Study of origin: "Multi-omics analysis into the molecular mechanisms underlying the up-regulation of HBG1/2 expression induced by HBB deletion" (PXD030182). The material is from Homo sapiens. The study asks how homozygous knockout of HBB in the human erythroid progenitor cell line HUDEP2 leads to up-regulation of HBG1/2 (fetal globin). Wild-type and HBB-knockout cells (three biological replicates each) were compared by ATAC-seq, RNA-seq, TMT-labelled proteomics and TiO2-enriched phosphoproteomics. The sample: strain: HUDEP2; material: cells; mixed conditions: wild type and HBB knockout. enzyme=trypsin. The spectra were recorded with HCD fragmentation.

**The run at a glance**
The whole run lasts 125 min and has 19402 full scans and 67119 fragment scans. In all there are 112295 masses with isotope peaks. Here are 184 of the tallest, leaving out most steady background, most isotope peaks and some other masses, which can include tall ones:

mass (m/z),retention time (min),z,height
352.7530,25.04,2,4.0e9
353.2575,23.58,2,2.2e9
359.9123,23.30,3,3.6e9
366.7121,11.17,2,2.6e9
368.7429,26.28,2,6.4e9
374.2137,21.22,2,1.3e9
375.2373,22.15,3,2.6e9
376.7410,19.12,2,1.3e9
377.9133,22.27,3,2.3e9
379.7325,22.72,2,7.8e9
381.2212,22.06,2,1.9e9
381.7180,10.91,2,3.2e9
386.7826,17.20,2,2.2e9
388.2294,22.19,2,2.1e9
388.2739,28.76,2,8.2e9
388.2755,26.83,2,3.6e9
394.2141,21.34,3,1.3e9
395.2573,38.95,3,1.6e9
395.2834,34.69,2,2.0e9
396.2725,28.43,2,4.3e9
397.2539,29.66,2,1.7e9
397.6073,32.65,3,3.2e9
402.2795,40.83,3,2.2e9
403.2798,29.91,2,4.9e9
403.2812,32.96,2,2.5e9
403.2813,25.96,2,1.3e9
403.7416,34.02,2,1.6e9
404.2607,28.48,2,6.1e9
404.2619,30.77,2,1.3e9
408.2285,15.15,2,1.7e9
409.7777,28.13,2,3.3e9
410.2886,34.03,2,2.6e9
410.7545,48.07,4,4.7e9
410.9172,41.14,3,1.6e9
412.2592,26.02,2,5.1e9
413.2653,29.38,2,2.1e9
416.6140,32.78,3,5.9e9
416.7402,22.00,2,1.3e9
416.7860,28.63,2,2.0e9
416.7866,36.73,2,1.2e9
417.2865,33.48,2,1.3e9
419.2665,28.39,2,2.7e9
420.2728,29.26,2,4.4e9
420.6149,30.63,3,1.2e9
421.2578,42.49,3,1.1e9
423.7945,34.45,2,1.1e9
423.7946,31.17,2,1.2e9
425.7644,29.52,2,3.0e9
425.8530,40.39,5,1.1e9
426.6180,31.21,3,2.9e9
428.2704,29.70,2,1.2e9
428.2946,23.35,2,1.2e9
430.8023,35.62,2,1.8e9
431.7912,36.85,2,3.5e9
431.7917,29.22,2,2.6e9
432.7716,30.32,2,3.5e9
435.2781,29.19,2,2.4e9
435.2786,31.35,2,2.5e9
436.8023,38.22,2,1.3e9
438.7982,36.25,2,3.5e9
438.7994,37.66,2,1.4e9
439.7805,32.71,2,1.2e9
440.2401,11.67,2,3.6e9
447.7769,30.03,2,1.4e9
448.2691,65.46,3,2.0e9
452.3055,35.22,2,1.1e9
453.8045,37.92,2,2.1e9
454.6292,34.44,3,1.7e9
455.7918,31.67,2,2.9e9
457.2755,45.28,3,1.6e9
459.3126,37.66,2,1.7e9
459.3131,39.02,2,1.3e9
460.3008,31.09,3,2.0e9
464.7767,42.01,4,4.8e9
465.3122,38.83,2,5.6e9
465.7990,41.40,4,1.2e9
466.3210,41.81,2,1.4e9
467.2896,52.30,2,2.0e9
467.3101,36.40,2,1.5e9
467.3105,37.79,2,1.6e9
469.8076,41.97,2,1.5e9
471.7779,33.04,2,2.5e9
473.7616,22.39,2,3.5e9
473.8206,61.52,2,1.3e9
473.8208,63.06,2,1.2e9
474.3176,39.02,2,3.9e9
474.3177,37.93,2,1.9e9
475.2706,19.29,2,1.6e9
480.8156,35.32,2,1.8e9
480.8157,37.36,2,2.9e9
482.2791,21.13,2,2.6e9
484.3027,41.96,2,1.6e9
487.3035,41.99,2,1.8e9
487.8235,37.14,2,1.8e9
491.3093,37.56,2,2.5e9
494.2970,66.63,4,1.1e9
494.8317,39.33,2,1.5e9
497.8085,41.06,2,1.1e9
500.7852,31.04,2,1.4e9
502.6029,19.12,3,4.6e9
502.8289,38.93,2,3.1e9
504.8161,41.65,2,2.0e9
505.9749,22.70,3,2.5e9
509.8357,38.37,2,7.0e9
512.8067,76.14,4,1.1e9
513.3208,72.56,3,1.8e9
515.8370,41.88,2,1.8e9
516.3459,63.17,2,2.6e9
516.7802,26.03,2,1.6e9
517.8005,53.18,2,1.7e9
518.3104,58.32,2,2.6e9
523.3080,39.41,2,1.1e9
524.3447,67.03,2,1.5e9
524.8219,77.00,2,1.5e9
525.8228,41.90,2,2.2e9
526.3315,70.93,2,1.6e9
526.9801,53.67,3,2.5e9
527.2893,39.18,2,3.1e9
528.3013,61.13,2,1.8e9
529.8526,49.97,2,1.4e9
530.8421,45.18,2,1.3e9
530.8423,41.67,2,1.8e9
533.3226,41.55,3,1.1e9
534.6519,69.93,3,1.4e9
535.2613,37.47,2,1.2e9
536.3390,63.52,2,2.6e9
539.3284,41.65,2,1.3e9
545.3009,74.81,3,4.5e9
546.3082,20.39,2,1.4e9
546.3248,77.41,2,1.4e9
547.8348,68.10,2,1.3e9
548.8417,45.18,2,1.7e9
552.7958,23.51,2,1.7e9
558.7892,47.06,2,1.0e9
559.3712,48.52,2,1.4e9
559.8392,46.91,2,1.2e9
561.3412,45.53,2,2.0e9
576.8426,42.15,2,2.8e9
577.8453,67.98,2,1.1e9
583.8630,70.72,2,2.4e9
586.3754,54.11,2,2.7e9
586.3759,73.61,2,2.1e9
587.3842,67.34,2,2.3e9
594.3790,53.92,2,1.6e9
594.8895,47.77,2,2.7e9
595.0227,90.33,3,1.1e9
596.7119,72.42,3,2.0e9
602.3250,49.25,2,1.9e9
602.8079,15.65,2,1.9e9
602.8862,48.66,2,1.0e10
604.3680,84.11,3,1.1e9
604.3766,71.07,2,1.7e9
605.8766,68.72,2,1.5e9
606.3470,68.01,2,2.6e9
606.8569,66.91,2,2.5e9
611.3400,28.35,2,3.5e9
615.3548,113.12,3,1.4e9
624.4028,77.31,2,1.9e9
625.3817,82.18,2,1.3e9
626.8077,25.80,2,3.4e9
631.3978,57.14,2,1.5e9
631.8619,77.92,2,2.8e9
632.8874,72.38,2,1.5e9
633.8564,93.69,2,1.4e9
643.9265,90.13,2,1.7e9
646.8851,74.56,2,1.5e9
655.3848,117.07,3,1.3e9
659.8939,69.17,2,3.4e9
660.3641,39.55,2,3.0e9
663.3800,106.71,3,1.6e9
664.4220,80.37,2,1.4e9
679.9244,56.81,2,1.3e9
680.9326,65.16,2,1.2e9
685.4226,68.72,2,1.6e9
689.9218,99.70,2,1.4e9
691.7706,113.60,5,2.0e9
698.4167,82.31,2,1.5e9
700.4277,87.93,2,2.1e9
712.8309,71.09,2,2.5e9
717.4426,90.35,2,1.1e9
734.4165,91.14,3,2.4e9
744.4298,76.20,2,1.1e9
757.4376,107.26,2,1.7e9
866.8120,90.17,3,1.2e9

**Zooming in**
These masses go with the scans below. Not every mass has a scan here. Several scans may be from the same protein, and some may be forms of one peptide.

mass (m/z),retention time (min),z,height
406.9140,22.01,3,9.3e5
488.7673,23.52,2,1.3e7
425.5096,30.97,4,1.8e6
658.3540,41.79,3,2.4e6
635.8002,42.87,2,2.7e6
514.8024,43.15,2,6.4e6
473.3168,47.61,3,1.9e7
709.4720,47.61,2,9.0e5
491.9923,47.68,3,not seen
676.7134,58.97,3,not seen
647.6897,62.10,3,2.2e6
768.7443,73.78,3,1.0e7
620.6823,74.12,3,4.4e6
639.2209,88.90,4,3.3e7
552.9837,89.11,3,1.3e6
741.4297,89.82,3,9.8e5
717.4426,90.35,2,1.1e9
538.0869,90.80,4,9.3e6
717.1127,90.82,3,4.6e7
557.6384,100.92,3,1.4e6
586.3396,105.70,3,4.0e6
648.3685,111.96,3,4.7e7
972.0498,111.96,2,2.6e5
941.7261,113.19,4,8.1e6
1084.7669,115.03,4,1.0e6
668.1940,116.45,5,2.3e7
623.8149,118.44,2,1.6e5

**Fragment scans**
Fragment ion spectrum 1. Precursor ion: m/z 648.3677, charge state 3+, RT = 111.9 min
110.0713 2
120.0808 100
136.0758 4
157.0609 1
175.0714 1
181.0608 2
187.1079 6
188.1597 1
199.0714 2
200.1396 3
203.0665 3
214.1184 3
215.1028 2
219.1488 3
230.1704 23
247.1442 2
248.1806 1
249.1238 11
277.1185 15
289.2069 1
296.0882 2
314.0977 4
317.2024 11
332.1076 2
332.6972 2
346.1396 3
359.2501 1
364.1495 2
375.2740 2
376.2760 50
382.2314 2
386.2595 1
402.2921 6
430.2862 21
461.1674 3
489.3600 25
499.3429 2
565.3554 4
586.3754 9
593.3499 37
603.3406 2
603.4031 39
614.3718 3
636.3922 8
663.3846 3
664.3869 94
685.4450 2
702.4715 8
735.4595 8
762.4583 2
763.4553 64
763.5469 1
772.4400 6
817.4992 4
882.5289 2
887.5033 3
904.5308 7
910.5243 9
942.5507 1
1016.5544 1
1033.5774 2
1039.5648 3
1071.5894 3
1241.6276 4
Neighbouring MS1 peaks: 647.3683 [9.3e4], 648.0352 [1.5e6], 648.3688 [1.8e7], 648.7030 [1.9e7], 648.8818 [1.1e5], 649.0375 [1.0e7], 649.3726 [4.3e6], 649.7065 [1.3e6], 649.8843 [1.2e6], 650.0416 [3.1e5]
Proposed peptide: (+229.16)-SIYAVFESDVNLK(+229.16)
How sure: very high
Also possible: none close
Source protein: Platelet glycoprotein 4 (CD36, P16671)
Peak assignments:
y1: 376.2760
y2: 489.3600
y3: 603.4031
y4: 702.4715
y5: 817.4992
y6: 904.5308
y7: 1033.5774
b1: 317.2024
b2: 430.2862
b3: 593.3499
b4: 664.3869
b5: 763.4553
b6: 910.5243
b7: 1039.5648
b9: 1241.6276
y1-NH3: 359.2501
y3-NH3: 586.3754
y4-NH3: 685.4450
y6-NH3: 887.5033
y7-NH3: 1016.5544
a1: 289.2069
a2: 402.2921
a3: 565.3554
a4: 636.3922
a5: 735.4595
a6: 882.5289
internal SD-CO: 175.0714
internal DV-CO: 187.1079
internal SD: 203.0665
internal VN: 214.1184
internal DV: 215.1028
internal VF-CO: 219.1488
internal VF: 247.1442
internal FE-CO: 249.1238
internal FE: 277.1185
internal ESD-H2O: 314.0977
internal ESD: 332.1076
internal FES-H2O: 346.1396
internal FES: 364.1495
immonium F: 120.0808
immonium Y: 136.0758
intact tag: 230.1704

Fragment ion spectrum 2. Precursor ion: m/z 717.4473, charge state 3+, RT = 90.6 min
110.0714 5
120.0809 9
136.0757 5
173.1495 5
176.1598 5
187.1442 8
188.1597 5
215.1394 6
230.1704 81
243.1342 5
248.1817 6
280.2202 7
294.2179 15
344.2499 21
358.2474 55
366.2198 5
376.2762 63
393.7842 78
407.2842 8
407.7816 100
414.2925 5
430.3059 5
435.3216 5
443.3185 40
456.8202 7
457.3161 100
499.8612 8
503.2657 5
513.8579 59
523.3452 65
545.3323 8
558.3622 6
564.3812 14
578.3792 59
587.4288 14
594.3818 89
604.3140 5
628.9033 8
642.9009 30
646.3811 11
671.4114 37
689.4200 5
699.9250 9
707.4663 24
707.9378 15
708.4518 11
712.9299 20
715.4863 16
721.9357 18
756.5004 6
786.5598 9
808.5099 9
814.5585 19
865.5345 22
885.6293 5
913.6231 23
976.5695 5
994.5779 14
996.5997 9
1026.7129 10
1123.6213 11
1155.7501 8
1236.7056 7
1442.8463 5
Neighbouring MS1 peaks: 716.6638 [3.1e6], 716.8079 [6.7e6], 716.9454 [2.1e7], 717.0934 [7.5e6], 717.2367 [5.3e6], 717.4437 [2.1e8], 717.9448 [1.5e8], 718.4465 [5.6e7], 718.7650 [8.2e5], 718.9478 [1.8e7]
Proposed peptide: (+229.16)-K(+229.16)QVVLEEGTIAFK(+229.16) selected as M+1
How sure: very high
Also possible: none close
Source protein: Platelet glycoprotein 4 (CD36, P16671)
Peak assignments:
y1: 376.2762
y2: 523.3452
y3: 594.3818
y4: 707.4663
y5: 808.5099
y6: 865.5345
y7: 994.5779
y8: 1123.6213
y9: 1236.7056
b1: 587.4288
b1++: 294.2179
b2: 715.4863
b2++: 358.2474
b3: 814.5585
b3++: 407.7816
b4: 913.6231
b4++: 457.3161
b5: 1026.7129
b5++: 513.8579
b6: 1155.7501
b6++: 578.3792
b7++: 642.9009
b8++: 671.4114
b9++: 721.9357
y7-H2O: 976.5695
b9-H2O++: 712.9299
a3: 786.5598
a4: 885.6293
internal TI-CO: 187.1442
internal TI: 215.1394
internal LE: 243.1342
immonium F: 120.0809
intact tag: 230.1704

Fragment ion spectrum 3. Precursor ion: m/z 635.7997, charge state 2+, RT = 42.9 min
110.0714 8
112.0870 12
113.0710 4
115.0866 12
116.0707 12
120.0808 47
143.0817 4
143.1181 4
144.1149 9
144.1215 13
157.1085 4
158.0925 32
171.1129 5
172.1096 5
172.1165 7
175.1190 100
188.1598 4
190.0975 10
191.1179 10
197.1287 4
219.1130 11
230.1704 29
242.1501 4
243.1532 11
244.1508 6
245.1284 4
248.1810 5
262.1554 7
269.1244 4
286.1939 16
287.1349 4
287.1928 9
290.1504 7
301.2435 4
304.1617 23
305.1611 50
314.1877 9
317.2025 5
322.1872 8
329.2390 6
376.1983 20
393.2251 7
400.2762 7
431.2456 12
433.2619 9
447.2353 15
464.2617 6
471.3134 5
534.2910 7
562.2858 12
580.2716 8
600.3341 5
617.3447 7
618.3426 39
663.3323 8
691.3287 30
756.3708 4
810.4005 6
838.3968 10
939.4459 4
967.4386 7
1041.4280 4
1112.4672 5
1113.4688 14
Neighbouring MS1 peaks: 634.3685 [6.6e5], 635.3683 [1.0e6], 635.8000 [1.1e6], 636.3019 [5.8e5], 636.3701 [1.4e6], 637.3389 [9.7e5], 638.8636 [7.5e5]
Proposed peptide: (+229.16)-SNMEFEER
How sure: very high
Also possible: none close
Source protein: High mobility group protein 20A (HMG20A, Q9NP66)
Peak assignments:
y1: 175.1190
y2: 304.1617
y4: 580.2716
b1: 317.2025
b2: 431.2456
b3: 562.2858
b4: 691.3287
b5: 838.3968
b6: 967.4386
y1-H2O: 157.1085
y1-NH3: 158.0925
y2-NH3: 287.1349
a3: 534.2910
a4: 663.3323
a5: 810.4005
a6: 939.4459
immonium R-NH3: 112.0870
immonium F: 120.0808
intact tag: 230.1704

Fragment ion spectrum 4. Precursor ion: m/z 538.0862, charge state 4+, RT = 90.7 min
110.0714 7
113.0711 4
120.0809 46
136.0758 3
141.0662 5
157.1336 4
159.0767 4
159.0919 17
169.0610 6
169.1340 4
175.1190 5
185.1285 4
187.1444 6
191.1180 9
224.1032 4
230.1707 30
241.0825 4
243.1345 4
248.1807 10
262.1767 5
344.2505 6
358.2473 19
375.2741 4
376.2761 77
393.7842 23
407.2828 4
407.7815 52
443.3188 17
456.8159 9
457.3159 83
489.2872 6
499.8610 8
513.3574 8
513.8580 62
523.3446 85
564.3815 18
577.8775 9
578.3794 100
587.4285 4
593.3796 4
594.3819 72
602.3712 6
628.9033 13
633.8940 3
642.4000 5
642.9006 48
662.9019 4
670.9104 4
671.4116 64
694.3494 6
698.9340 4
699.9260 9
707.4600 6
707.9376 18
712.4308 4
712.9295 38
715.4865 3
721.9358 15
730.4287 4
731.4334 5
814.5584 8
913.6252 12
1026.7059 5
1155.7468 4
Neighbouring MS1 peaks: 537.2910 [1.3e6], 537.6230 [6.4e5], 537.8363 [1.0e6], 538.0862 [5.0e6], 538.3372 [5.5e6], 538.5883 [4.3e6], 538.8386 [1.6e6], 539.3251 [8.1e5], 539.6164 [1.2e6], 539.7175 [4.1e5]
Proposed peptide: (+229.16)-K(+229.16)QVVLEEGTIAFK(+229.16)
How sure: very high
Also possible: none close
Source protein: Platelet glycoprotein 4 (CD36, P16671)
Peak assignments:
y1: 376.2761
y2: 523.3446
y2++: 262.1767
y3: 594.3819
y4: 707.4600
b1: 587.4285
b2: 715.4865
b2++: 358.2473
b3: 814.5584
b3++: 407.7815
b4: 913.6252
b4++: 457.3159
b5: 1026.7059
b5++: 513.8580
b6: 1155.7468
b6++: 578.3794
b7++: 642.9006
b8++: 671.4116
b9++: 721.9358
b7-H2O++: 633.8940
b8-NH3++: 662.9019
b9-H2O++: 712.9295
internal GT-H2O: 141.0662
internal IA-CO: 157.1336
internal GT: 159.0767
internal IA: 185.1285
internal LE: 243.1345
immonium F: 120.0809
intact tag: 230.1707

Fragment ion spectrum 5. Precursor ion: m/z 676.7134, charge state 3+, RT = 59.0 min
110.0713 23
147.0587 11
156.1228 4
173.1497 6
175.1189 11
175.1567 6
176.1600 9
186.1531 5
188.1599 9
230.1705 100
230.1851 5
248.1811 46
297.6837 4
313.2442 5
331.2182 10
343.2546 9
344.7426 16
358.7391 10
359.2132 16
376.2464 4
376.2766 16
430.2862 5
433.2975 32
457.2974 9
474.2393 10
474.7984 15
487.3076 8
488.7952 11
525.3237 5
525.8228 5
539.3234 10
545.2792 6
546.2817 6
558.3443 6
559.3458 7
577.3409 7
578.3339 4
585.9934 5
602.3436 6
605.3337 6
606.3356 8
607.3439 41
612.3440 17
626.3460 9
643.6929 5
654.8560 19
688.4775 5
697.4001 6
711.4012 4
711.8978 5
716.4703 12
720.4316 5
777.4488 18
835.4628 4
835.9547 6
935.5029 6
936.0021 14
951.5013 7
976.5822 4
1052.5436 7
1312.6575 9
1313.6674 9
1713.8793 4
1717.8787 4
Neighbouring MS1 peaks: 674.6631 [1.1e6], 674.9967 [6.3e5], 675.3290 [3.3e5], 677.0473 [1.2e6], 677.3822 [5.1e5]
Proposed peptide: [+229.1629]-EK[+229.1629]PYTC[+71.0371]GIC[+71.0371]GK[+229.1629]
How sure: high
Also possible: none close
Source protein: Zinc finger protein 552 (ZNF552, Q9H707)
Peak assignments:
y1: 376.2766
y2: 433.2975
y3: 607.3439
y4: 720.4316
y5: 777.4488
y6: 951.5013
y7: 1052.5436
y9: 1312.6575
y10++: 835.4628
b1: 359.2132
b2: 716.4703
b2++: 358.7391
b4: 976.5822
b4++: 488.7952
b5++: 539.3234
b6++: 626.3460
b7++: 654.8560
b8++: 711.4012
a1: 331.2182
a2: 688.4775
intact tag: 230.1705
b8++ iso1: 711.8978
y9 iso1: 1313.6674

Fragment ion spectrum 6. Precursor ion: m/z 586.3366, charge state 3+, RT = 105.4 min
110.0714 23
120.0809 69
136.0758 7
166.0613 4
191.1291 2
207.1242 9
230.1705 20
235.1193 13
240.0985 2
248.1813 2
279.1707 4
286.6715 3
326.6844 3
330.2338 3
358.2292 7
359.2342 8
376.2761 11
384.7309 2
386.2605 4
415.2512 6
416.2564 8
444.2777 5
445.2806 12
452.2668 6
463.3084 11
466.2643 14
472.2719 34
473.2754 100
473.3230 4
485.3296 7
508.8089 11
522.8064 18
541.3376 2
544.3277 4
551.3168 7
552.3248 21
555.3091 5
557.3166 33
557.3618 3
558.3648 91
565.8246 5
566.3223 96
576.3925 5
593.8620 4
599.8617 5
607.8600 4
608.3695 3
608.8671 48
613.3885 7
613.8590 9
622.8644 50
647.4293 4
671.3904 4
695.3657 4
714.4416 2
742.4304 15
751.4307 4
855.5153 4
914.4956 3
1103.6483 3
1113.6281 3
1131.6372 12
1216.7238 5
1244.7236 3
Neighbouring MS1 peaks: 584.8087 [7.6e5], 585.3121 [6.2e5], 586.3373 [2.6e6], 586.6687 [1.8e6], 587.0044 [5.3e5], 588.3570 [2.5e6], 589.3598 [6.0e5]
Proposed peptide: (+229.16)-EGRPVYISLPHFL
How sure: very high
Also possible: none close
Source protein: Platelet glycoprotein 4 (CD36, P16671)
Peak assignments:
y2: 279.1707
b3++: 286.6715
b5++: 384.7309
b6++: 466.2643
b7++: 522.8064
b8: 1131.6372
b8++: 566.3223
b9: 1244.7236
b9++: 622.8644
b10++: 671.3904
b3-NH3: 555.3091
b4-NH3++: 326.6844
b5-NH3: 751.4307
b6-NH3: 914.4956
b8-H2O: 1113.6281
b8-H2O++: 557.3166
b9-H2O++: 613.8590
a8: 1103.6483
a9: 1216.7238
internal PH-CO: 207.1242
internal PH: 235.1193
internal PVYI: 473.2754
immonium H: 110.0714
immonium F: 120.0809
immonium Y: 136.0758
intact tag: 230.1705

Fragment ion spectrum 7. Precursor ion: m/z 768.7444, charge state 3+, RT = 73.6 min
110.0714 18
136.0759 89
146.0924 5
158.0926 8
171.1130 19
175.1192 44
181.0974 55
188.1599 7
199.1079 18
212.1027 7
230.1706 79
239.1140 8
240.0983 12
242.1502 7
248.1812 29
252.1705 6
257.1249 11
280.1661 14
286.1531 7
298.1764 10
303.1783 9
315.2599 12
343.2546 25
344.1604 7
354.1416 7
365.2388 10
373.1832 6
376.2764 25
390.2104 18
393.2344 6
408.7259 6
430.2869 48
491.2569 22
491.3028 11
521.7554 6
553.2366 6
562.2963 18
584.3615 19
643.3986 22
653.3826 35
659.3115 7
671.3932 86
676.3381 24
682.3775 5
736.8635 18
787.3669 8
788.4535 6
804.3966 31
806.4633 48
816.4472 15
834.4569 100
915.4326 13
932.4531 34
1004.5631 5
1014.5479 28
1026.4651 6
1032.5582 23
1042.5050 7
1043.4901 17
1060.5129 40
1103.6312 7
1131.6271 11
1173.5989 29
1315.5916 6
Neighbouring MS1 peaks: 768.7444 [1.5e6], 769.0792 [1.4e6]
Proposed peptide: (+229.16)-LSPGSYPTVIQQQNATSQR
How sure: very high
Also possible: none close
Source protein: Nuclear factor of activated T-cells, cytoplasmic 2 (NFATC2, Q13469)
Peak assignments:
y1: 175.1192
y2: 303.1783
y3: 390.2104
y4: 491.2569
y5: 562.2963
y6: 676.3381
y7: 804.3966
y8: 932.4531
y9: 1060.5129
y10: 1173.5989
b1: 343.2546
b2: 430.2869
b4: 584.3615
b5: 671.3932
b6: 834.4569
b8: 1032.5582
b9: 1131.6271
y1-NH3: 158.0926
y2-NH3: 286.1531
y3-NH3: 373.1832
y6-NH3: 659.3115
y7-NH3: 787.3669
y8-NH3: 915.4326
y9-H2O: 1042.5050
y9-NH3: 1043.4901
y9-H2O++: 521.7554
b5-H2O: 653.3826
b6-H2O: 816.4472
b8-H2O: 1014.5479
a1: 315.2599
a5: 643.3986
a6: 806.4633
a8: 1004.5631
a9: 1103.6312
internal PT-CO: 171.1130
internal PT-H2O: 181.0974
internal PT: 199.1079
internal IQ: 242.1502
internal QQ: 257.1249
internal PTV-H2O: 280.1661
internal PTV: 298.1764
immonium Y: 136.0759
intact tag: 230.1706

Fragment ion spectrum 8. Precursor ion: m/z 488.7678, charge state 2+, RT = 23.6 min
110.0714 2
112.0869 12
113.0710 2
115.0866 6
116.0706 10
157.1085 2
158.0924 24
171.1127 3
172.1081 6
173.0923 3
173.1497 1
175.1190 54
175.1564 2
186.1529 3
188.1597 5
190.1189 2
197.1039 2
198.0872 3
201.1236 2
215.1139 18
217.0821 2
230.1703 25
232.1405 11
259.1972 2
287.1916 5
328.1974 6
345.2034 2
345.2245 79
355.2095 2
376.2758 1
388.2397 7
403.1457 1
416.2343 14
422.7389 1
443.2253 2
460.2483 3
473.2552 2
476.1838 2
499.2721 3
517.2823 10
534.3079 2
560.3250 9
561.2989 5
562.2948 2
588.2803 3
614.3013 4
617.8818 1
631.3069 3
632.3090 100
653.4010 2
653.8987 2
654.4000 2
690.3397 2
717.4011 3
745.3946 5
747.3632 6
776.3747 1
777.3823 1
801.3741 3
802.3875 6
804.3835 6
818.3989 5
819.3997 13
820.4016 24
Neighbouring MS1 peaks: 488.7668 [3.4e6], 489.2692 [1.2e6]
Proposed peptide: (+229.16)-GETDIGR
How sure: very high
Also possible: none close
Source protein: Nuclear factor of activated T-cells, cytoplasmic 2 (NFATC2, Q13469) (or a close relative)
Peak assignments:
y1: 175.1190
y2: 232.1405
y3: 345.2245
y4: 460.2483
y5: 561.2989
y6: 690.3397
b1: 287.1916
b2: 416.2343
b3: 517.2823
b4: 632.3090
b5: 745.3946
y1-H2O: 157.1085
y1-NH3: 158.0924
y2-NH3: 215.1139
y3-NH3: 328.1974
y4-NH3: 443.2253
b3-H2O: 499.2721
b4-H2O: 614.3013
a1: 259.1972
a2: 388.2397
a5: 717.4011
internal IG: 171.1127
internal TD: 217.0821
immonium R-NH3: 112.0869
intact tag: 230.1703

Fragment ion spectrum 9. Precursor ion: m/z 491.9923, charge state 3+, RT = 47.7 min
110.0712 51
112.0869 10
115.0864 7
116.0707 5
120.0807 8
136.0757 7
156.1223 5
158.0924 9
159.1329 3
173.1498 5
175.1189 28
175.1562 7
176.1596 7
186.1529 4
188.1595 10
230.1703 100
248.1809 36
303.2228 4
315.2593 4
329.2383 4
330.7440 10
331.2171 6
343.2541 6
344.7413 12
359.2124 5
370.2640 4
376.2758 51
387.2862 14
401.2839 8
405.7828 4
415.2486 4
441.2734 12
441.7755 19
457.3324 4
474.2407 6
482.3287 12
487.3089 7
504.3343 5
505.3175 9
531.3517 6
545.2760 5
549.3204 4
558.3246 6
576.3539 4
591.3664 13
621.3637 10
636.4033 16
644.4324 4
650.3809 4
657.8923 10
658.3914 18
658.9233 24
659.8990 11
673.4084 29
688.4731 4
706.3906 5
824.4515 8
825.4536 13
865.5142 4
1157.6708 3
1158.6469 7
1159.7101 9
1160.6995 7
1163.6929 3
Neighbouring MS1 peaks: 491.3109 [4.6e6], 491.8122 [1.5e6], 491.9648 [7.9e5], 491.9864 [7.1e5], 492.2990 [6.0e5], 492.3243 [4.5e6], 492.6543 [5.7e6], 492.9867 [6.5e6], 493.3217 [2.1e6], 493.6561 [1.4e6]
Proposed peptide: (+229.16)-TK(+229.16)IPAEK(+229.16)
How sure: very high
Also possible: none close
Source protein: G2 and S phase-expressed protein 1 (GTSE1, Q9NYZ3)
Peak assignments:
y1: 376.2758
y2: 505.3175
y3: 576.3539
y4: 673.4084
b1: 331.2171
b2: 688.4731
b2++: 344.7413
b3++: 401.2839
y2-H2O: 487.3089
a1: 303.2228
intact tag: 230.1703

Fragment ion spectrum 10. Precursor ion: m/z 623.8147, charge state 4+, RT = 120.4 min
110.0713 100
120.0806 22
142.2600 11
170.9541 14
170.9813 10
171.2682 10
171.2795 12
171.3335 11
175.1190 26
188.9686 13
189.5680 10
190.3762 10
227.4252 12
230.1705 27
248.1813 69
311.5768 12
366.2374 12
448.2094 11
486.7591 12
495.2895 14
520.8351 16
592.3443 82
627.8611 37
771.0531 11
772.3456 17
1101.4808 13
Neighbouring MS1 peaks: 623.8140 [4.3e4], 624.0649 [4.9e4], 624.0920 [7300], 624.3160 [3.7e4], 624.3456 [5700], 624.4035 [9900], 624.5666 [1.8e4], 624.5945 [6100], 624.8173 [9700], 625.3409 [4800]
Proposed peptide: none found

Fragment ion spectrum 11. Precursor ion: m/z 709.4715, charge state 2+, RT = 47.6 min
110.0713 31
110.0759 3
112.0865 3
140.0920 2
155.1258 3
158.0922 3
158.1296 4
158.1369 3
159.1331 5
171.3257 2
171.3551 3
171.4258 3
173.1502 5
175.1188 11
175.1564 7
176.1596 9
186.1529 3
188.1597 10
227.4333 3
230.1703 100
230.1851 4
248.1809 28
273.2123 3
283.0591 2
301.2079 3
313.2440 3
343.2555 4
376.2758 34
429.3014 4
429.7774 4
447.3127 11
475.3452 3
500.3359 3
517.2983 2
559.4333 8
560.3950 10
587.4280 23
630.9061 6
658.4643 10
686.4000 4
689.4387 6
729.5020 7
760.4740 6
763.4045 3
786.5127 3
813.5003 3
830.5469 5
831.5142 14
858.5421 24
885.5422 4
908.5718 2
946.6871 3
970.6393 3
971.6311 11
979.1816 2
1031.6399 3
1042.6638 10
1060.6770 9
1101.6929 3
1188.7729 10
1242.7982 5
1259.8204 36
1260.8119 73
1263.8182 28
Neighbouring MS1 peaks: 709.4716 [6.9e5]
Proposed peptide: (+229.16)-K(+229.16)AAELAK(+229.16)
How sure: very high
Also possible: none close
Source protein: NADH dehydrogenase [ubiquinone] 1 beta subcomplex subunit 7 (NDUFB7, P17568)
Peak assignments:
y1: 376.2758
y2: 447.3127
y3: 560.3950
y4: 689.4387
y5: 760.4740
y6: 831.5142
b1: 587.4280
b2: 658.4643
b3: 729.5020
b4: 858.5421
b4++: 429.7774
b5: 971.6311
b6: 1042.6638
y2-H2O: 429.3014
y6-H2O: 813.5003
a1: 559.4333
a4: 830.5469
intact tag: 230.1703

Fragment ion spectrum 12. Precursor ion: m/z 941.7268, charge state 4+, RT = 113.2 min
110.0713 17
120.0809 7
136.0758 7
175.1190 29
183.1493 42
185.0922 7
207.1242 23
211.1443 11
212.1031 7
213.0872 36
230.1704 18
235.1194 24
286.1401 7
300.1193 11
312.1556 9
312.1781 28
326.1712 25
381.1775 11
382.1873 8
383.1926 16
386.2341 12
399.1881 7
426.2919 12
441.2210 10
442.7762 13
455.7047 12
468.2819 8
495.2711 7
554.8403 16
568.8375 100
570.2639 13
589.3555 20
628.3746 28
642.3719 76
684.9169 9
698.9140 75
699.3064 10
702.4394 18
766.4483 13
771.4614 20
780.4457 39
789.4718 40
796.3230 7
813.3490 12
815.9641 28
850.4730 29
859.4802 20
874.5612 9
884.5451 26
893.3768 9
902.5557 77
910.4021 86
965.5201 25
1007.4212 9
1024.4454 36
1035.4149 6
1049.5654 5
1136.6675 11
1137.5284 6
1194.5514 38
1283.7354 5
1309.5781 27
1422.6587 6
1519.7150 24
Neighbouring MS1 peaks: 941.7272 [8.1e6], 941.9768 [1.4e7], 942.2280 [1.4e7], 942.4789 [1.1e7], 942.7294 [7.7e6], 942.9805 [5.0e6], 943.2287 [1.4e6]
Proposed peptide: (+229.16)-PVYISLPHFLYASPDVSEPIDGLNPNEEEHR
How sure: very high
Also possible: none close
Source protein: Platelet glycoprotein 4 (CD36, P16671)
Peak assignments:
y1: 175.1190
y2: 312.1781
y3: 441.2210
y4: 570.2639
y5: 699.3064
y6: 813.3490
y7: 910.4021
y7++: 455.7047
y8: 1024.4454
y9: 1137.5284
y10: 1194.5514
y11: 1309.5781
y12: 1422.6587
y13: 1519.7150
b2: 426.2919
b3: 589.3555
b4: 702.4394
b5: 789.4718
b6: 902.5557
b8: 1136.6675
b8++: 568.8375
b9: 1283.7354
b9++: 642.3719
b10++: 698.9140
b11++: 780.4457
b12++: 815.9641
b13++: 859.4802
b15++: 965.5201
y6-NH3: 796.3230
y7-NH3: 893.3768
y8-NH3: 1007.4212
b5-H2O: 771.4614
b6-H2O: 884.5451
b13-H2O++: 850.4730
b17-H2O++: 1049.5654
a6: 874.5612
internal LP-CO: 183.1493
internal SP: 185.0922
internal PH-CO: 207.1242
internal LP: 211.1443
internal NP: 212.1031
internal PD: 213.0872
internal PH: 235.1194
internal IDG: 286.1401
internal SPD: 300.1193
internal PDV: 312.1556
internal PID: 326.1712
internal PHF: 382.1873
internal PIDG: 383.1926
internal SPDV: 399.1881
internal LPHF: 495.2711
immonium H: 110.0713
immonium F: 120.0809
immonium Y: 136.0758
intact tag: 230.1704

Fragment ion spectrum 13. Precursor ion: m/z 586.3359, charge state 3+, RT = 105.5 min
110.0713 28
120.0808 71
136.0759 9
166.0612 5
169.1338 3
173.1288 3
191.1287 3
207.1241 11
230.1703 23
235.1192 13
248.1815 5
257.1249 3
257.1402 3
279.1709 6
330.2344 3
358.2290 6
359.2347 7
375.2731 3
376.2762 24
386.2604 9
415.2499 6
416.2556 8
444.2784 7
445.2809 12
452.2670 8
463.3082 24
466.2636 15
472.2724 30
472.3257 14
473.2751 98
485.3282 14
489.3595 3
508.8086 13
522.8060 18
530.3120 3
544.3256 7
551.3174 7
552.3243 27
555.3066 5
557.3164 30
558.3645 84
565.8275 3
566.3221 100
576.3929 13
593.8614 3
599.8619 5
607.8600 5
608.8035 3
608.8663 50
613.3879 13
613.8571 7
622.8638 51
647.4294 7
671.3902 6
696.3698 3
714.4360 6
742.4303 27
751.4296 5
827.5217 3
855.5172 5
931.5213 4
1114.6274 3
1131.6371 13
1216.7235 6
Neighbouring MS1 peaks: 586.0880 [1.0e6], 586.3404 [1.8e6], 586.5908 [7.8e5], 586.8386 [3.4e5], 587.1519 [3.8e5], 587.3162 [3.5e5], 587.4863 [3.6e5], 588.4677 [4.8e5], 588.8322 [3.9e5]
The same precursor as scan 6 and at about the same time. Shared peaks include scan 6's b6++, b7++, b8, b8++, b9++, b10++ and y2.
Proposed peptide: (+229.16)-EGRPVYISLPHFL
How sure: high
Also possible: none close
Source protein: Platelet glycoprotein 4 (CD36, P16671)
Peak assignments:
y2: 279.1709
b6: 931.5213
b6++: 466.2636
b7++: 522.8060
b8: 1131.6371
b8++: 566.3221
b9++: 622.8638
b10++: 671.3902
b3-NH3: 555.3066
b5-NH3: 751.4296
b8-H2O++: 557.3164
b9-H2O++: 613.8571
internal PVYI: 473.2751
immonium H: 110.0713
immonium F: 120.0808
immonium Y: 136.0759
intact tag: 230.1703

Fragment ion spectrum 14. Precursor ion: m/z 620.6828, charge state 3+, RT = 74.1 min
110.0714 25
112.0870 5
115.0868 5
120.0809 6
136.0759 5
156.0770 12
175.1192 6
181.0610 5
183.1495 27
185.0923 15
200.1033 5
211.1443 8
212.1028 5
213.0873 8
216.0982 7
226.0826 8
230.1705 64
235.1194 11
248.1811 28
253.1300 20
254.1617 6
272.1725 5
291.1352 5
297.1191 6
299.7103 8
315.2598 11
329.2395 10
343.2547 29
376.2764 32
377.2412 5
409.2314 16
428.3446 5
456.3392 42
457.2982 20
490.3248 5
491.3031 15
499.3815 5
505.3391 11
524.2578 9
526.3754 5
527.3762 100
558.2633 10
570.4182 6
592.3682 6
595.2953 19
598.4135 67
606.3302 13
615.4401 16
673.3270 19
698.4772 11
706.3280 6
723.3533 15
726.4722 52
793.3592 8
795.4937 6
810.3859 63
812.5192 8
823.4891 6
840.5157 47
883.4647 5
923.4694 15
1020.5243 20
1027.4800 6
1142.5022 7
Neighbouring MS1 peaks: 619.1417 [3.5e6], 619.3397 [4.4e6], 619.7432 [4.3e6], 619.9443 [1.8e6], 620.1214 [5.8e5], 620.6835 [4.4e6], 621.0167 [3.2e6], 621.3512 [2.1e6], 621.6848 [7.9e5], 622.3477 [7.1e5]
Proposed peptide: unassigned

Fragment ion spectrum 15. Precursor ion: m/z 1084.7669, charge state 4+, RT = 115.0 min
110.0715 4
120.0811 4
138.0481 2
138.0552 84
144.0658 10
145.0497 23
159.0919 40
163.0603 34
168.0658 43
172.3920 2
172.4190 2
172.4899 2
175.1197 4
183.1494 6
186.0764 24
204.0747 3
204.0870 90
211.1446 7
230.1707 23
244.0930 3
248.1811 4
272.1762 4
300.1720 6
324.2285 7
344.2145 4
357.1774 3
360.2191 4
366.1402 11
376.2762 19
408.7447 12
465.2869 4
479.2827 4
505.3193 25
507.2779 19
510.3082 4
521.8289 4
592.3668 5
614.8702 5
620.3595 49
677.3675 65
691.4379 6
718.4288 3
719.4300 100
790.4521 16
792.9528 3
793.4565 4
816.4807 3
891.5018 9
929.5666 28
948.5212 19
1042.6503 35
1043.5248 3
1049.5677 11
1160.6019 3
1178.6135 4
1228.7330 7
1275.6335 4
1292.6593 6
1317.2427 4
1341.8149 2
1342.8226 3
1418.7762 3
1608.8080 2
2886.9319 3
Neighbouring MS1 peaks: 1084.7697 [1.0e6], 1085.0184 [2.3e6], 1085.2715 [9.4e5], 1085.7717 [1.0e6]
Proposed peptide: (+229.16)-NYIVPILWLN(+1702.58)ETGTIGDEK(+229.16)
How sure: high
Also possible: none close
Source protein: Platelet glycoprotein 4 (CD36, P16671)
Peak assignments:
y1: 376.2762
y2: 505.3193
y4: 677.3675
y5: 790.4521
y6: 891.5018
y7: 948.5212
y8: 1049.5677
y9: 1178.6135
y10: 1292.6593
b1: 344.2145
b2: 507.2779
b3: 620.3595
b4: 719.4300
b5: 816.4807
b6: 929.5666
b7: 1042.6503
b8: 1228.7330
b9: 1341.8149
y9-H2O: 1160.6019
y10-NH3: 1275.6335
a2: 479.2827
a3: 592.3668
a4: 691.4379
ox HexNAc fragment: 138.0552
ox HexNAc fragment: 144.0658
ox HexNAc-2H2O: 168.0658
ox HexNAc-H2O: 186.0764
ox HexNAc: 204.0870
ox HexHexNAc: 366.1402
Y0++: 1317.2427
Y1++: 1418.7762
internal PI-CO: 183.1494
internal PI: 211.1446
internal NE: 244.0930
internal LW-CO: 272.1762
internal LW: 300.1720
internal PIL: 324.2285
internal LNE: 357.1774
internal PILW: 510.3082
immonium W: 159.0919
intact tag: 230.1707
b9 iso1: 1342.8226

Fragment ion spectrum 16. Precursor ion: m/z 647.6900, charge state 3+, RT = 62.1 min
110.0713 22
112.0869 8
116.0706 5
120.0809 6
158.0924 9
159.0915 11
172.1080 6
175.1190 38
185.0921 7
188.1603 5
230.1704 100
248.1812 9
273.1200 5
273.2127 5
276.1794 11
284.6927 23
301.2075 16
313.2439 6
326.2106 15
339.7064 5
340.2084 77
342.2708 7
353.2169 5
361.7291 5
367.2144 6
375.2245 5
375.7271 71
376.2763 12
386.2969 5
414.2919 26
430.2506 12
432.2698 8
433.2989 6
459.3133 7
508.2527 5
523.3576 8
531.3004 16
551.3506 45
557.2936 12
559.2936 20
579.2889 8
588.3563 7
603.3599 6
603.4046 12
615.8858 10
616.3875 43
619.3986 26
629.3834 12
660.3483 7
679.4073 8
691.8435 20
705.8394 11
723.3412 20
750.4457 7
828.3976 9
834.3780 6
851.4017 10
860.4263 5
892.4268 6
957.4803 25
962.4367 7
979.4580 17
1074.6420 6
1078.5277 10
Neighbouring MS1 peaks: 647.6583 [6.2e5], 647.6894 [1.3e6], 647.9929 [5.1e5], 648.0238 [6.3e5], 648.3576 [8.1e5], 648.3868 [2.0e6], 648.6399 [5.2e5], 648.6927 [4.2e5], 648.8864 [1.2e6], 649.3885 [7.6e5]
Proposed peptide: (+229.16)-AIHQALVQQGSAFADR
How sure: very high
Also possible: none close
Source protein: Cytochrome P450 1B1 (CYP1B1, Q16678)
Peak assignments:
y1: 175.1190
y4: 508.2527
y5: 579.2889
y7: 723.3412
y8: 851.4017
y9: 979.4580
y10: 1078.5277
b1: 301.2075
b2: 414.2919
b3: 551.3506
b3++: 276.1794
b4: 679.4073
b4++: 340.2084
b5: 750.4457
b5++: 375.7271
b6++: 432.2698
y1-NH3: 158.0924
y2-NH3: 273.1200
y8-NH3: 834.3780
y9-NH3: 962.4367
b5-NH3++: 367.2144
a1: 273.2127
a2: 386.2969
a3: 523.3576
immonium H: 110.0713
immonium R-NH3: 112.0869
immonium F: 120.0809
intact tag: 230.1704

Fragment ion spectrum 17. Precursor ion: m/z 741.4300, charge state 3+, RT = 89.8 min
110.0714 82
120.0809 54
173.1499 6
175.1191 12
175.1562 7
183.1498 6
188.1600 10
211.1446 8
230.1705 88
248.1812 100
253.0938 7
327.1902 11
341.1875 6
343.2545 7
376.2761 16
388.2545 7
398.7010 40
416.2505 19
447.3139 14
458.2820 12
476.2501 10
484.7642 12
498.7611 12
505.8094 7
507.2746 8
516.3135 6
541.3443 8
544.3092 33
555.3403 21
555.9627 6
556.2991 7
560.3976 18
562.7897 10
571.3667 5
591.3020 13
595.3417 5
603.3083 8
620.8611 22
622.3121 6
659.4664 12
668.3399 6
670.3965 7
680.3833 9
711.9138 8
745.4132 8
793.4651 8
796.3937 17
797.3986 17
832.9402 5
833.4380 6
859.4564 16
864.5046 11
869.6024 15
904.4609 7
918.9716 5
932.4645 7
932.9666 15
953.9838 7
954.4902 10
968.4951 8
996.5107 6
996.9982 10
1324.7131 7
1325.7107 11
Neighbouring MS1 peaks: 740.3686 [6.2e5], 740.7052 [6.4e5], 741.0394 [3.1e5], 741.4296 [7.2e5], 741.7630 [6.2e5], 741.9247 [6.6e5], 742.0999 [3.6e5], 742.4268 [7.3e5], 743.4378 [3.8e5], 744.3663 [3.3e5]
Proposed peptide: [+229.1629]-IDIC[+71.0371]NHQGATPLVLAK[+229.1629]
How sure: high
Also possible: none close
Source protein: Ankyrin repeat domain-containing protein 46 (ANKRD46, Q86W74)
Peak assignments:
y1: 376.2761
y2: 447.3139
y3: 560.3976
y4: 659.4664
y6: 869.6024
b1: 343.2545
b2: 458.2820
b3: 571.3667
b4: 745.4132
b5: 859.4564
b6: 996.5107
b6++: 498.7611
b7++: 562.7897
b8++: 591.3020
y9-NH3++: 541.3443
b10-H2O++: 668.3399
immonium H: 110.0714
intact tag: 230.1705

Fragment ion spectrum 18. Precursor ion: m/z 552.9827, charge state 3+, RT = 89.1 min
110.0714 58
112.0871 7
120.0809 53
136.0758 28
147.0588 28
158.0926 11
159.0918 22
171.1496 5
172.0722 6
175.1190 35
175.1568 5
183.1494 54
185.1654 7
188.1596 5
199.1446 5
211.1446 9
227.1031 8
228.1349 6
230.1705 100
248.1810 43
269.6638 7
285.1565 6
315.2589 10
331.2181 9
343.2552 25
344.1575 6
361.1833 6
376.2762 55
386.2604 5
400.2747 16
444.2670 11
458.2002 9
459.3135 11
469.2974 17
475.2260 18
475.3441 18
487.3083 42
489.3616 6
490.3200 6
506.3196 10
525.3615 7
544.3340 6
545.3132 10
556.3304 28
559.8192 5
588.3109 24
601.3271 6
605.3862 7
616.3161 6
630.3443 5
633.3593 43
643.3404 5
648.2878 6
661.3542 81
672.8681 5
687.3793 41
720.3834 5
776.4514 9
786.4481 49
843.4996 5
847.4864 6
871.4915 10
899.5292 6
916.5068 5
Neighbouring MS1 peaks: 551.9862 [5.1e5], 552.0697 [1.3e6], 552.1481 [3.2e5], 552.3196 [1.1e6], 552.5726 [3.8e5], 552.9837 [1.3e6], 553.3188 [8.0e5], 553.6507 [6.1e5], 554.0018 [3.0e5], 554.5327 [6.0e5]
Proposed peptide: [+229.1629]-LGSC[+71.0371]PIVVLNGER
How sure: high
Also possible: none close
Source protein: Cytochrome P450 1B1 (CYP1B1, Q16678)
Peak assignments:
y1: 175.1190
y3: 361.1833
y4: 475.2260
y5: 588.3109
y6: 687.3793
y7: 786.4481
y8: 899.5292
b1: 343.2552
b2: 400.2747
b3: 487.3083
b4: 661.3542
b6: 871.4915
y1-NH3: 158.0926
y3-NH3: 344.1575
y4-NH3: 458.2002
b3-H2O: 469.2974
b4-H2O: 643.3404
a1: 315.2589
a3: 459.3135
a4: 633.3593
a6: 843.4996
internal LNG: 285.1565
immonium R-NH3: 112.0871
intact tag: 230.1705

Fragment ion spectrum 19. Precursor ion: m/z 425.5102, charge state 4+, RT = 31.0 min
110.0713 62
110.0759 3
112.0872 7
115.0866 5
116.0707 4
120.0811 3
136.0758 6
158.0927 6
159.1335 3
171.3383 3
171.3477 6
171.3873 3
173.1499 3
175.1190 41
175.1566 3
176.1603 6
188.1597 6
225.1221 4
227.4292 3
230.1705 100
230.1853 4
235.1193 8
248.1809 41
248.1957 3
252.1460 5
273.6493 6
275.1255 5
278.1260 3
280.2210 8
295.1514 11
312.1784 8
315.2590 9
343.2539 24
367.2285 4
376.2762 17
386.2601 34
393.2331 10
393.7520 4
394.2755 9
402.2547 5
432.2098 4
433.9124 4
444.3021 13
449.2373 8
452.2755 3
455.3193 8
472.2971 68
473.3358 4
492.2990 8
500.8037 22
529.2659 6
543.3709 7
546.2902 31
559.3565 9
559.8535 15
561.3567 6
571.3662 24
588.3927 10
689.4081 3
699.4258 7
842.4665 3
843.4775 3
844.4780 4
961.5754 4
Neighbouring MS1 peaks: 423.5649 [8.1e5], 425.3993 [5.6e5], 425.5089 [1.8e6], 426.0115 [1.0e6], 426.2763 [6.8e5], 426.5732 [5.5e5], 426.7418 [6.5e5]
Proposed peptide: (+229.16)-IEVQPK(+229.16)PHHR
How sure: very high
Also possible: none close
Source protein: Nuclear factor of activated T-cells, cytoplasmic 2 (NFATC2, Q13469)
Peak assignments:
y1: 175.1190
y2: 312.1784
y3: 449.2373
y3++: 225.1221
y4: 546.2902
y4++: 273.6493
y5++: 452.2755
y6++: 500.8037
b1: 343.2539
b2: 472.2971
b3: 571.3662
b4: 699.4258
y1-NH3: 158.0927
y2-NH3: 295.1514
y3-NH3: 432.2098
y4-NH3: 529.2659
a1: 315.2590
a2: 444.3021
a3: 543.3709
internal PH: 235.1193
internal HH: 275.1255
internal PK(+229.16): 455.3193
immonium H: 110.0713
immonium R-NH3: 112.0872
intact tag: 230.1705

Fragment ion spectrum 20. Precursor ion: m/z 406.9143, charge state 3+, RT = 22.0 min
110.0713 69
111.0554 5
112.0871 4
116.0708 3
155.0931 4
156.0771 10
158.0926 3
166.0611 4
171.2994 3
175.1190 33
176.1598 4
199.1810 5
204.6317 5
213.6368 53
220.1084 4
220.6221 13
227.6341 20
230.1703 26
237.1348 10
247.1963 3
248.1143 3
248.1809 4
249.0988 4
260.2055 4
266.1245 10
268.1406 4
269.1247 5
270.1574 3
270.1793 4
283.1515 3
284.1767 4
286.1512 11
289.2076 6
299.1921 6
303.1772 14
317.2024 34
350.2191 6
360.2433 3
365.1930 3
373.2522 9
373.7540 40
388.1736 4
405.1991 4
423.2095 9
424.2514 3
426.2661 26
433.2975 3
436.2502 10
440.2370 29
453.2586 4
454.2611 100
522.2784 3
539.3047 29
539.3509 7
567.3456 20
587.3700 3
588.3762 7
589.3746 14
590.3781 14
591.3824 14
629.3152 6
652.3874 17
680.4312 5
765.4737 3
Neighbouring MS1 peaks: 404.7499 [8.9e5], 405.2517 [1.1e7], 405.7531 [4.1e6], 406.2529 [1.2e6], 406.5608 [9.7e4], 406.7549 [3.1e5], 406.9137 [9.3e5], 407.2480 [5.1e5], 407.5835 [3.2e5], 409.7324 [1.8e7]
Proposed peptide: (+229.16)-SHLLVHQR
How sure: low
Also possible: (+229.16)-SHLIVHQR (low)
The sequence fits with Ile and with Leu.
Source protein: Zinc finger protein 552 (ZNF552, Q9H707) (or a close relative)
Peak assignments, assuming the first:
y1: 175.1190
y2: 303.1772
y3: 440.2370
y3++: 220.6221
y4: 539.3047
y4++: 270.1574
y5: 652.3874
y6: 765.4737
b1: 317.2024
b2: 454.2611
b2++: 227.6341
b3: 567.3456
b3++: 284.1767
b4: 680.4312
y1-NH3: 158.0926
y2-NH3: 286.1512
y3-NH3: 423.2095
y4-NH3: 522.2784
b2-H2O: 436.2502
a1: 289.2076
a2: 426.2661
a3: 539.3509
internal VH: 237.1348
internal HQ: 266.1245
internal LVH: 350.2191
internal VHQ: 365.1930
immonium H: 110.0713
immonium R-NH3: 112.0871
intact tag: 230.1703

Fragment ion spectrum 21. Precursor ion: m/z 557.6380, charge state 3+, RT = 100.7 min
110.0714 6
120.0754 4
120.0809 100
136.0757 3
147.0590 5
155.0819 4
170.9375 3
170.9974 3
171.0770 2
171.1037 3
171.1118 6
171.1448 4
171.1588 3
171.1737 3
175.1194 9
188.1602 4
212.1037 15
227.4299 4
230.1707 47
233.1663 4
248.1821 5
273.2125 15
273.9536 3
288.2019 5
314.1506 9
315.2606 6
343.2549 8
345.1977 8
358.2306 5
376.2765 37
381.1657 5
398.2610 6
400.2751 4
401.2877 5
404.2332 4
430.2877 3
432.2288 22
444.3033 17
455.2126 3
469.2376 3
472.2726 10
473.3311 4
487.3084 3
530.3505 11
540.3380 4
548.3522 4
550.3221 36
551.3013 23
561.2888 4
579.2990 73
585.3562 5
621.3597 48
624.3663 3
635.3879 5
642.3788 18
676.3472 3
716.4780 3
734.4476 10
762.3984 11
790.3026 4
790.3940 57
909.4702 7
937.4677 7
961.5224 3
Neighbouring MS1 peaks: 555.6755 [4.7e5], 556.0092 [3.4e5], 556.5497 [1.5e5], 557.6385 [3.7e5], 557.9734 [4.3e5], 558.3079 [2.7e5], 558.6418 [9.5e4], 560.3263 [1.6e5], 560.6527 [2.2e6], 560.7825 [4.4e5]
Proposed peptide: [+229.1629]-DSFPNFLAC[+71.0371]K[+229.1629]
How sure: high
Also possible: none close
Source protein: NADH dehydrogenase [ubiquinone] 1 beta subcomplex subunit 7 (NDUFB7, P17568)
Peak assignments:
y1: 376.2765
y2: 550.3221
y3: 621.3597
y4: 734.4476
b1: 345.1977
b2: 432.2288
b3: 579.2990
b4: 676.3472
b5: 790.3940
b6: 937.4677
b3-H2O: 561.2888
a2: 404.2332
a3: 551.3013
a5: 762.3984
a6: 909.4702
internal PN: 212.1037
immonium F: 120.0809
intact tag: 230.1707

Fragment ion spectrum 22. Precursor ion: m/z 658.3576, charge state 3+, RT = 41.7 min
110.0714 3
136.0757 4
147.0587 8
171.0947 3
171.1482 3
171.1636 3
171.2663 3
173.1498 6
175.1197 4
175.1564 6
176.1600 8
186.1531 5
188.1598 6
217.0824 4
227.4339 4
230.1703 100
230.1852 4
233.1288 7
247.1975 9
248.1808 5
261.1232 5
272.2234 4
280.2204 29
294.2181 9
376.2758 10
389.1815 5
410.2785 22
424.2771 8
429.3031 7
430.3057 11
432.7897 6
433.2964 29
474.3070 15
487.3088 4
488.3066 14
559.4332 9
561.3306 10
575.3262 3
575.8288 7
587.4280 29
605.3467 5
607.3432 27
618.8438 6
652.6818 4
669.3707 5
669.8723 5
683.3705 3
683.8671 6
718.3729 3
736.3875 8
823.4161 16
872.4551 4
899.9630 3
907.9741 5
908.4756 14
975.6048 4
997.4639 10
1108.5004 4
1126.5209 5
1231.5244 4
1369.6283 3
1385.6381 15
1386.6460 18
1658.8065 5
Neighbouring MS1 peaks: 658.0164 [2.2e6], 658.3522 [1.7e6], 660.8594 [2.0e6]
Proposed peptide: [+229.1629]-K[+229.1629]PYEC[+71.0371]SEC[+71.0371]GK[+229.1629]
How sure: high
Also possible: none close
Source protein: Zinc finger protein 552 (ZNF552, Q9H707) (or a close relative)
Peak assignments:
y1: 376.2758
y2: 433.2964
y3: 607.3432
y4: 736.3875
y5: 823.4161
y6: 997.4639
y7: 1126.5209
b1: 587.4280
b1++: 294.2181
b3++: 424.2771
b5++: 575.8288
b7++: 683.8671
y4-H2O: 718.3729
y7-H2O: 1108.5004
a1: 559.4332
precursor-NH3+++: 652.6818
immonium Y: 136.0757
intact tag: 230.1703

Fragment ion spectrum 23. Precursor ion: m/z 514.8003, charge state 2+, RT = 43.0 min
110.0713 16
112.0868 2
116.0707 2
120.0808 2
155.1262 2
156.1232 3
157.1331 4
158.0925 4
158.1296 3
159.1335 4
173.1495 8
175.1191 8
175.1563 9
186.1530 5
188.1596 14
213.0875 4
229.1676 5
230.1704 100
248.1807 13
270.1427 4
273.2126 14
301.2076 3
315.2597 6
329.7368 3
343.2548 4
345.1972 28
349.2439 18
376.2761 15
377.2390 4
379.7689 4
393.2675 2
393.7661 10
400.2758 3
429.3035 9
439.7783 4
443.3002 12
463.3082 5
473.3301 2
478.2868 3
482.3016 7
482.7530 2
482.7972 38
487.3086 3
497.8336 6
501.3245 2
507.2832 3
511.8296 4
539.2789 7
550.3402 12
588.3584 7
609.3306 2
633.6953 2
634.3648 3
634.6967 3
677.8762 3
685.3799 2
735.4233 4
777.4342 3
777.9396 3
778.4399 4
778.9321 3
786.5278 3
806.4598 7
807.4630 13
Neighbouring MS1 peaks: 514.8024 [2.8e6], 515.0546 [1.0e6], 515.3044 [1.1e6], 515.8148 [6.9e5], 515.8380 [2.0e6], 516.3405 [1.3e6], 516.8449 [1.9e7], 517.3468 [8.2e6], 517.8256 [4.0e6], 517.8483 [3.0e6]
Proposed peptide: not identified

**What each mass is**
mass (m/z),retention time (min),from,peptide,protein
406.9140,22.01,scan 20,(+229.16)-SHLLVHQR (I or L uncertain),ZNF552 (or a close relative)
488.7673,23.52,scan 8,(+229.16)-GETDIGR,NFATC2 (or a close relative)
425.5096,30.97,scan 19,(+229.16)-IEVQPK(+229.16)PHHR,NFATC2
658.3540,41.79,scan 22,[+229.1629]-K[+229.1629]PYEC[+71.0371]SEC[+71.0371]GK[+229.1629],ZNF552 (or a close relative)
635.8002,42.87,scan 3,(+229.16)-SNMEFEER,HMG20A
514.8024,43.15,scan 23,unknown,-
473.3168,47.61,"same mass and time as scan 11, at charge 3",(+229.16)-K(+229.16)AAELAK(+229.16),NDUFB7
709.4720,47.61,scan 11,(+229.16)-K(+229.16)AAELAK(+229.16),NDUFB7
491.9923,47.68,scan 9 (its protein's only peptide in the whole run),(+229.16)-TK(+229.16)IPAEK(+229.16),GTSE1 (rests on one peptide)
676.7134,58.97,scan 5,[+229.1629]-EK[+229.1629]PYTC[+71.0371]GIC[+71.0371]GK[+229.1629],ZNF552
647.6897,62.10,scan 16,(+229.16)-AIHQALVQQGSAFADR,CYP1B1
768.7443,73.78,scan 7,(+229.16)-LSPGSYPTVIQQQNATSQR,NFATC2
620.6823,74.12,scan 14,unknown,-
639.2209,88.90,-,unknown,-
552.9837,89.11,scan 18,[+229.1629]-LGSC[+71.0371]PIVVLNGER,CYP1B1
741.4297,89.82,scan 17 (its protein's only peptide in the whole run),[+229.1629]-IDIC[+71.0371]NHQGATPLVLAK[+229.1629],ANKRD46 (rests on one peptide)
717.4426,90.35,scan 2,(+229.16)-K(+229.16)QVVLEEGTIAFK(+229.16) selected as M+1,CD36
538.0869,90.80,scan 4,(+229.16)-K(+229.16)QVVLEEGTIAFK(+229.16),CD36
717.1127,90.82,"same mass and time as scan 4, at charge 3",(+229.16)-K(+229.16)QVVLEEGTIAFK(+229.16),CD36
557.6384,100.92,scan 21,[+229.1629]-DSFPNFLAC[+71.0371]K[+229.1629],NDUFB7
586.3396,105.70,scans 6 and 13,(+229.16)-EGRPVYISLPHFL,CD36
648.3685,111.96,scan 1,(+229.16)-SIYAVFESDVNLK(+229.16),CD36
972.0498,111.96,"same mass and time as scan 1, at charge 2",(+229.16)-SIYAVFESDVNLK(+229.16),CD36
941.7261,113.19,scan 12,(+229.16)-PVYISLPHFLYASPDVSEPIDGLNPNEEEHR,CD36
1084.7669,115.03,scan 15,(+229.16)-NYIVPILWLN(+1702.58)ETGTIGDEK(+229.16),CD36
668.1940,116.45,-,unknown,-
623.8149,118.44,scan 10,unknown,-

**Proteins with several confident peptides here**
- Scans 1, 2, 4, 6, 12, 13 and 15: 5 peptides of Platelet glycoprotein 4 (CD36, P16671). These scans cover residues 40-52, 274-286, 335-368 and 408-426 of its 472 residues.
- Scans 5, 20 and 22: 3 peptides of Zinc finger protein 552 (ZNF552, Q9H707). These scans cover residues 265-275, 281-288 and 350-359 of its 407 residues. 2 of the peptides could also come from a close relative.
- Scans 7, 8 and 19: 3 peptides of Nuclear factor of activated T-cells, cytoplasmic 2 (NFATC2, Q13469). These scans cover residues 412-421, 531-537 and 855-873 of its 925 residues. 1 of the peptides could also come from a close relative.
- Scans 11 and 21: 2 peptides of NADH dehydrogenase [ubiquinone] 1 beta subcomplex subunit 7 (NDUFB7, P17568). These scans cover residues 72-81 and 118-124 of its 137 residues.
- Scans 16 and 18: 2 peptides of Cytochrome P450 1B1 (CYP1B1, Q16678). These scans cover residues 89-117 of its 543 residues.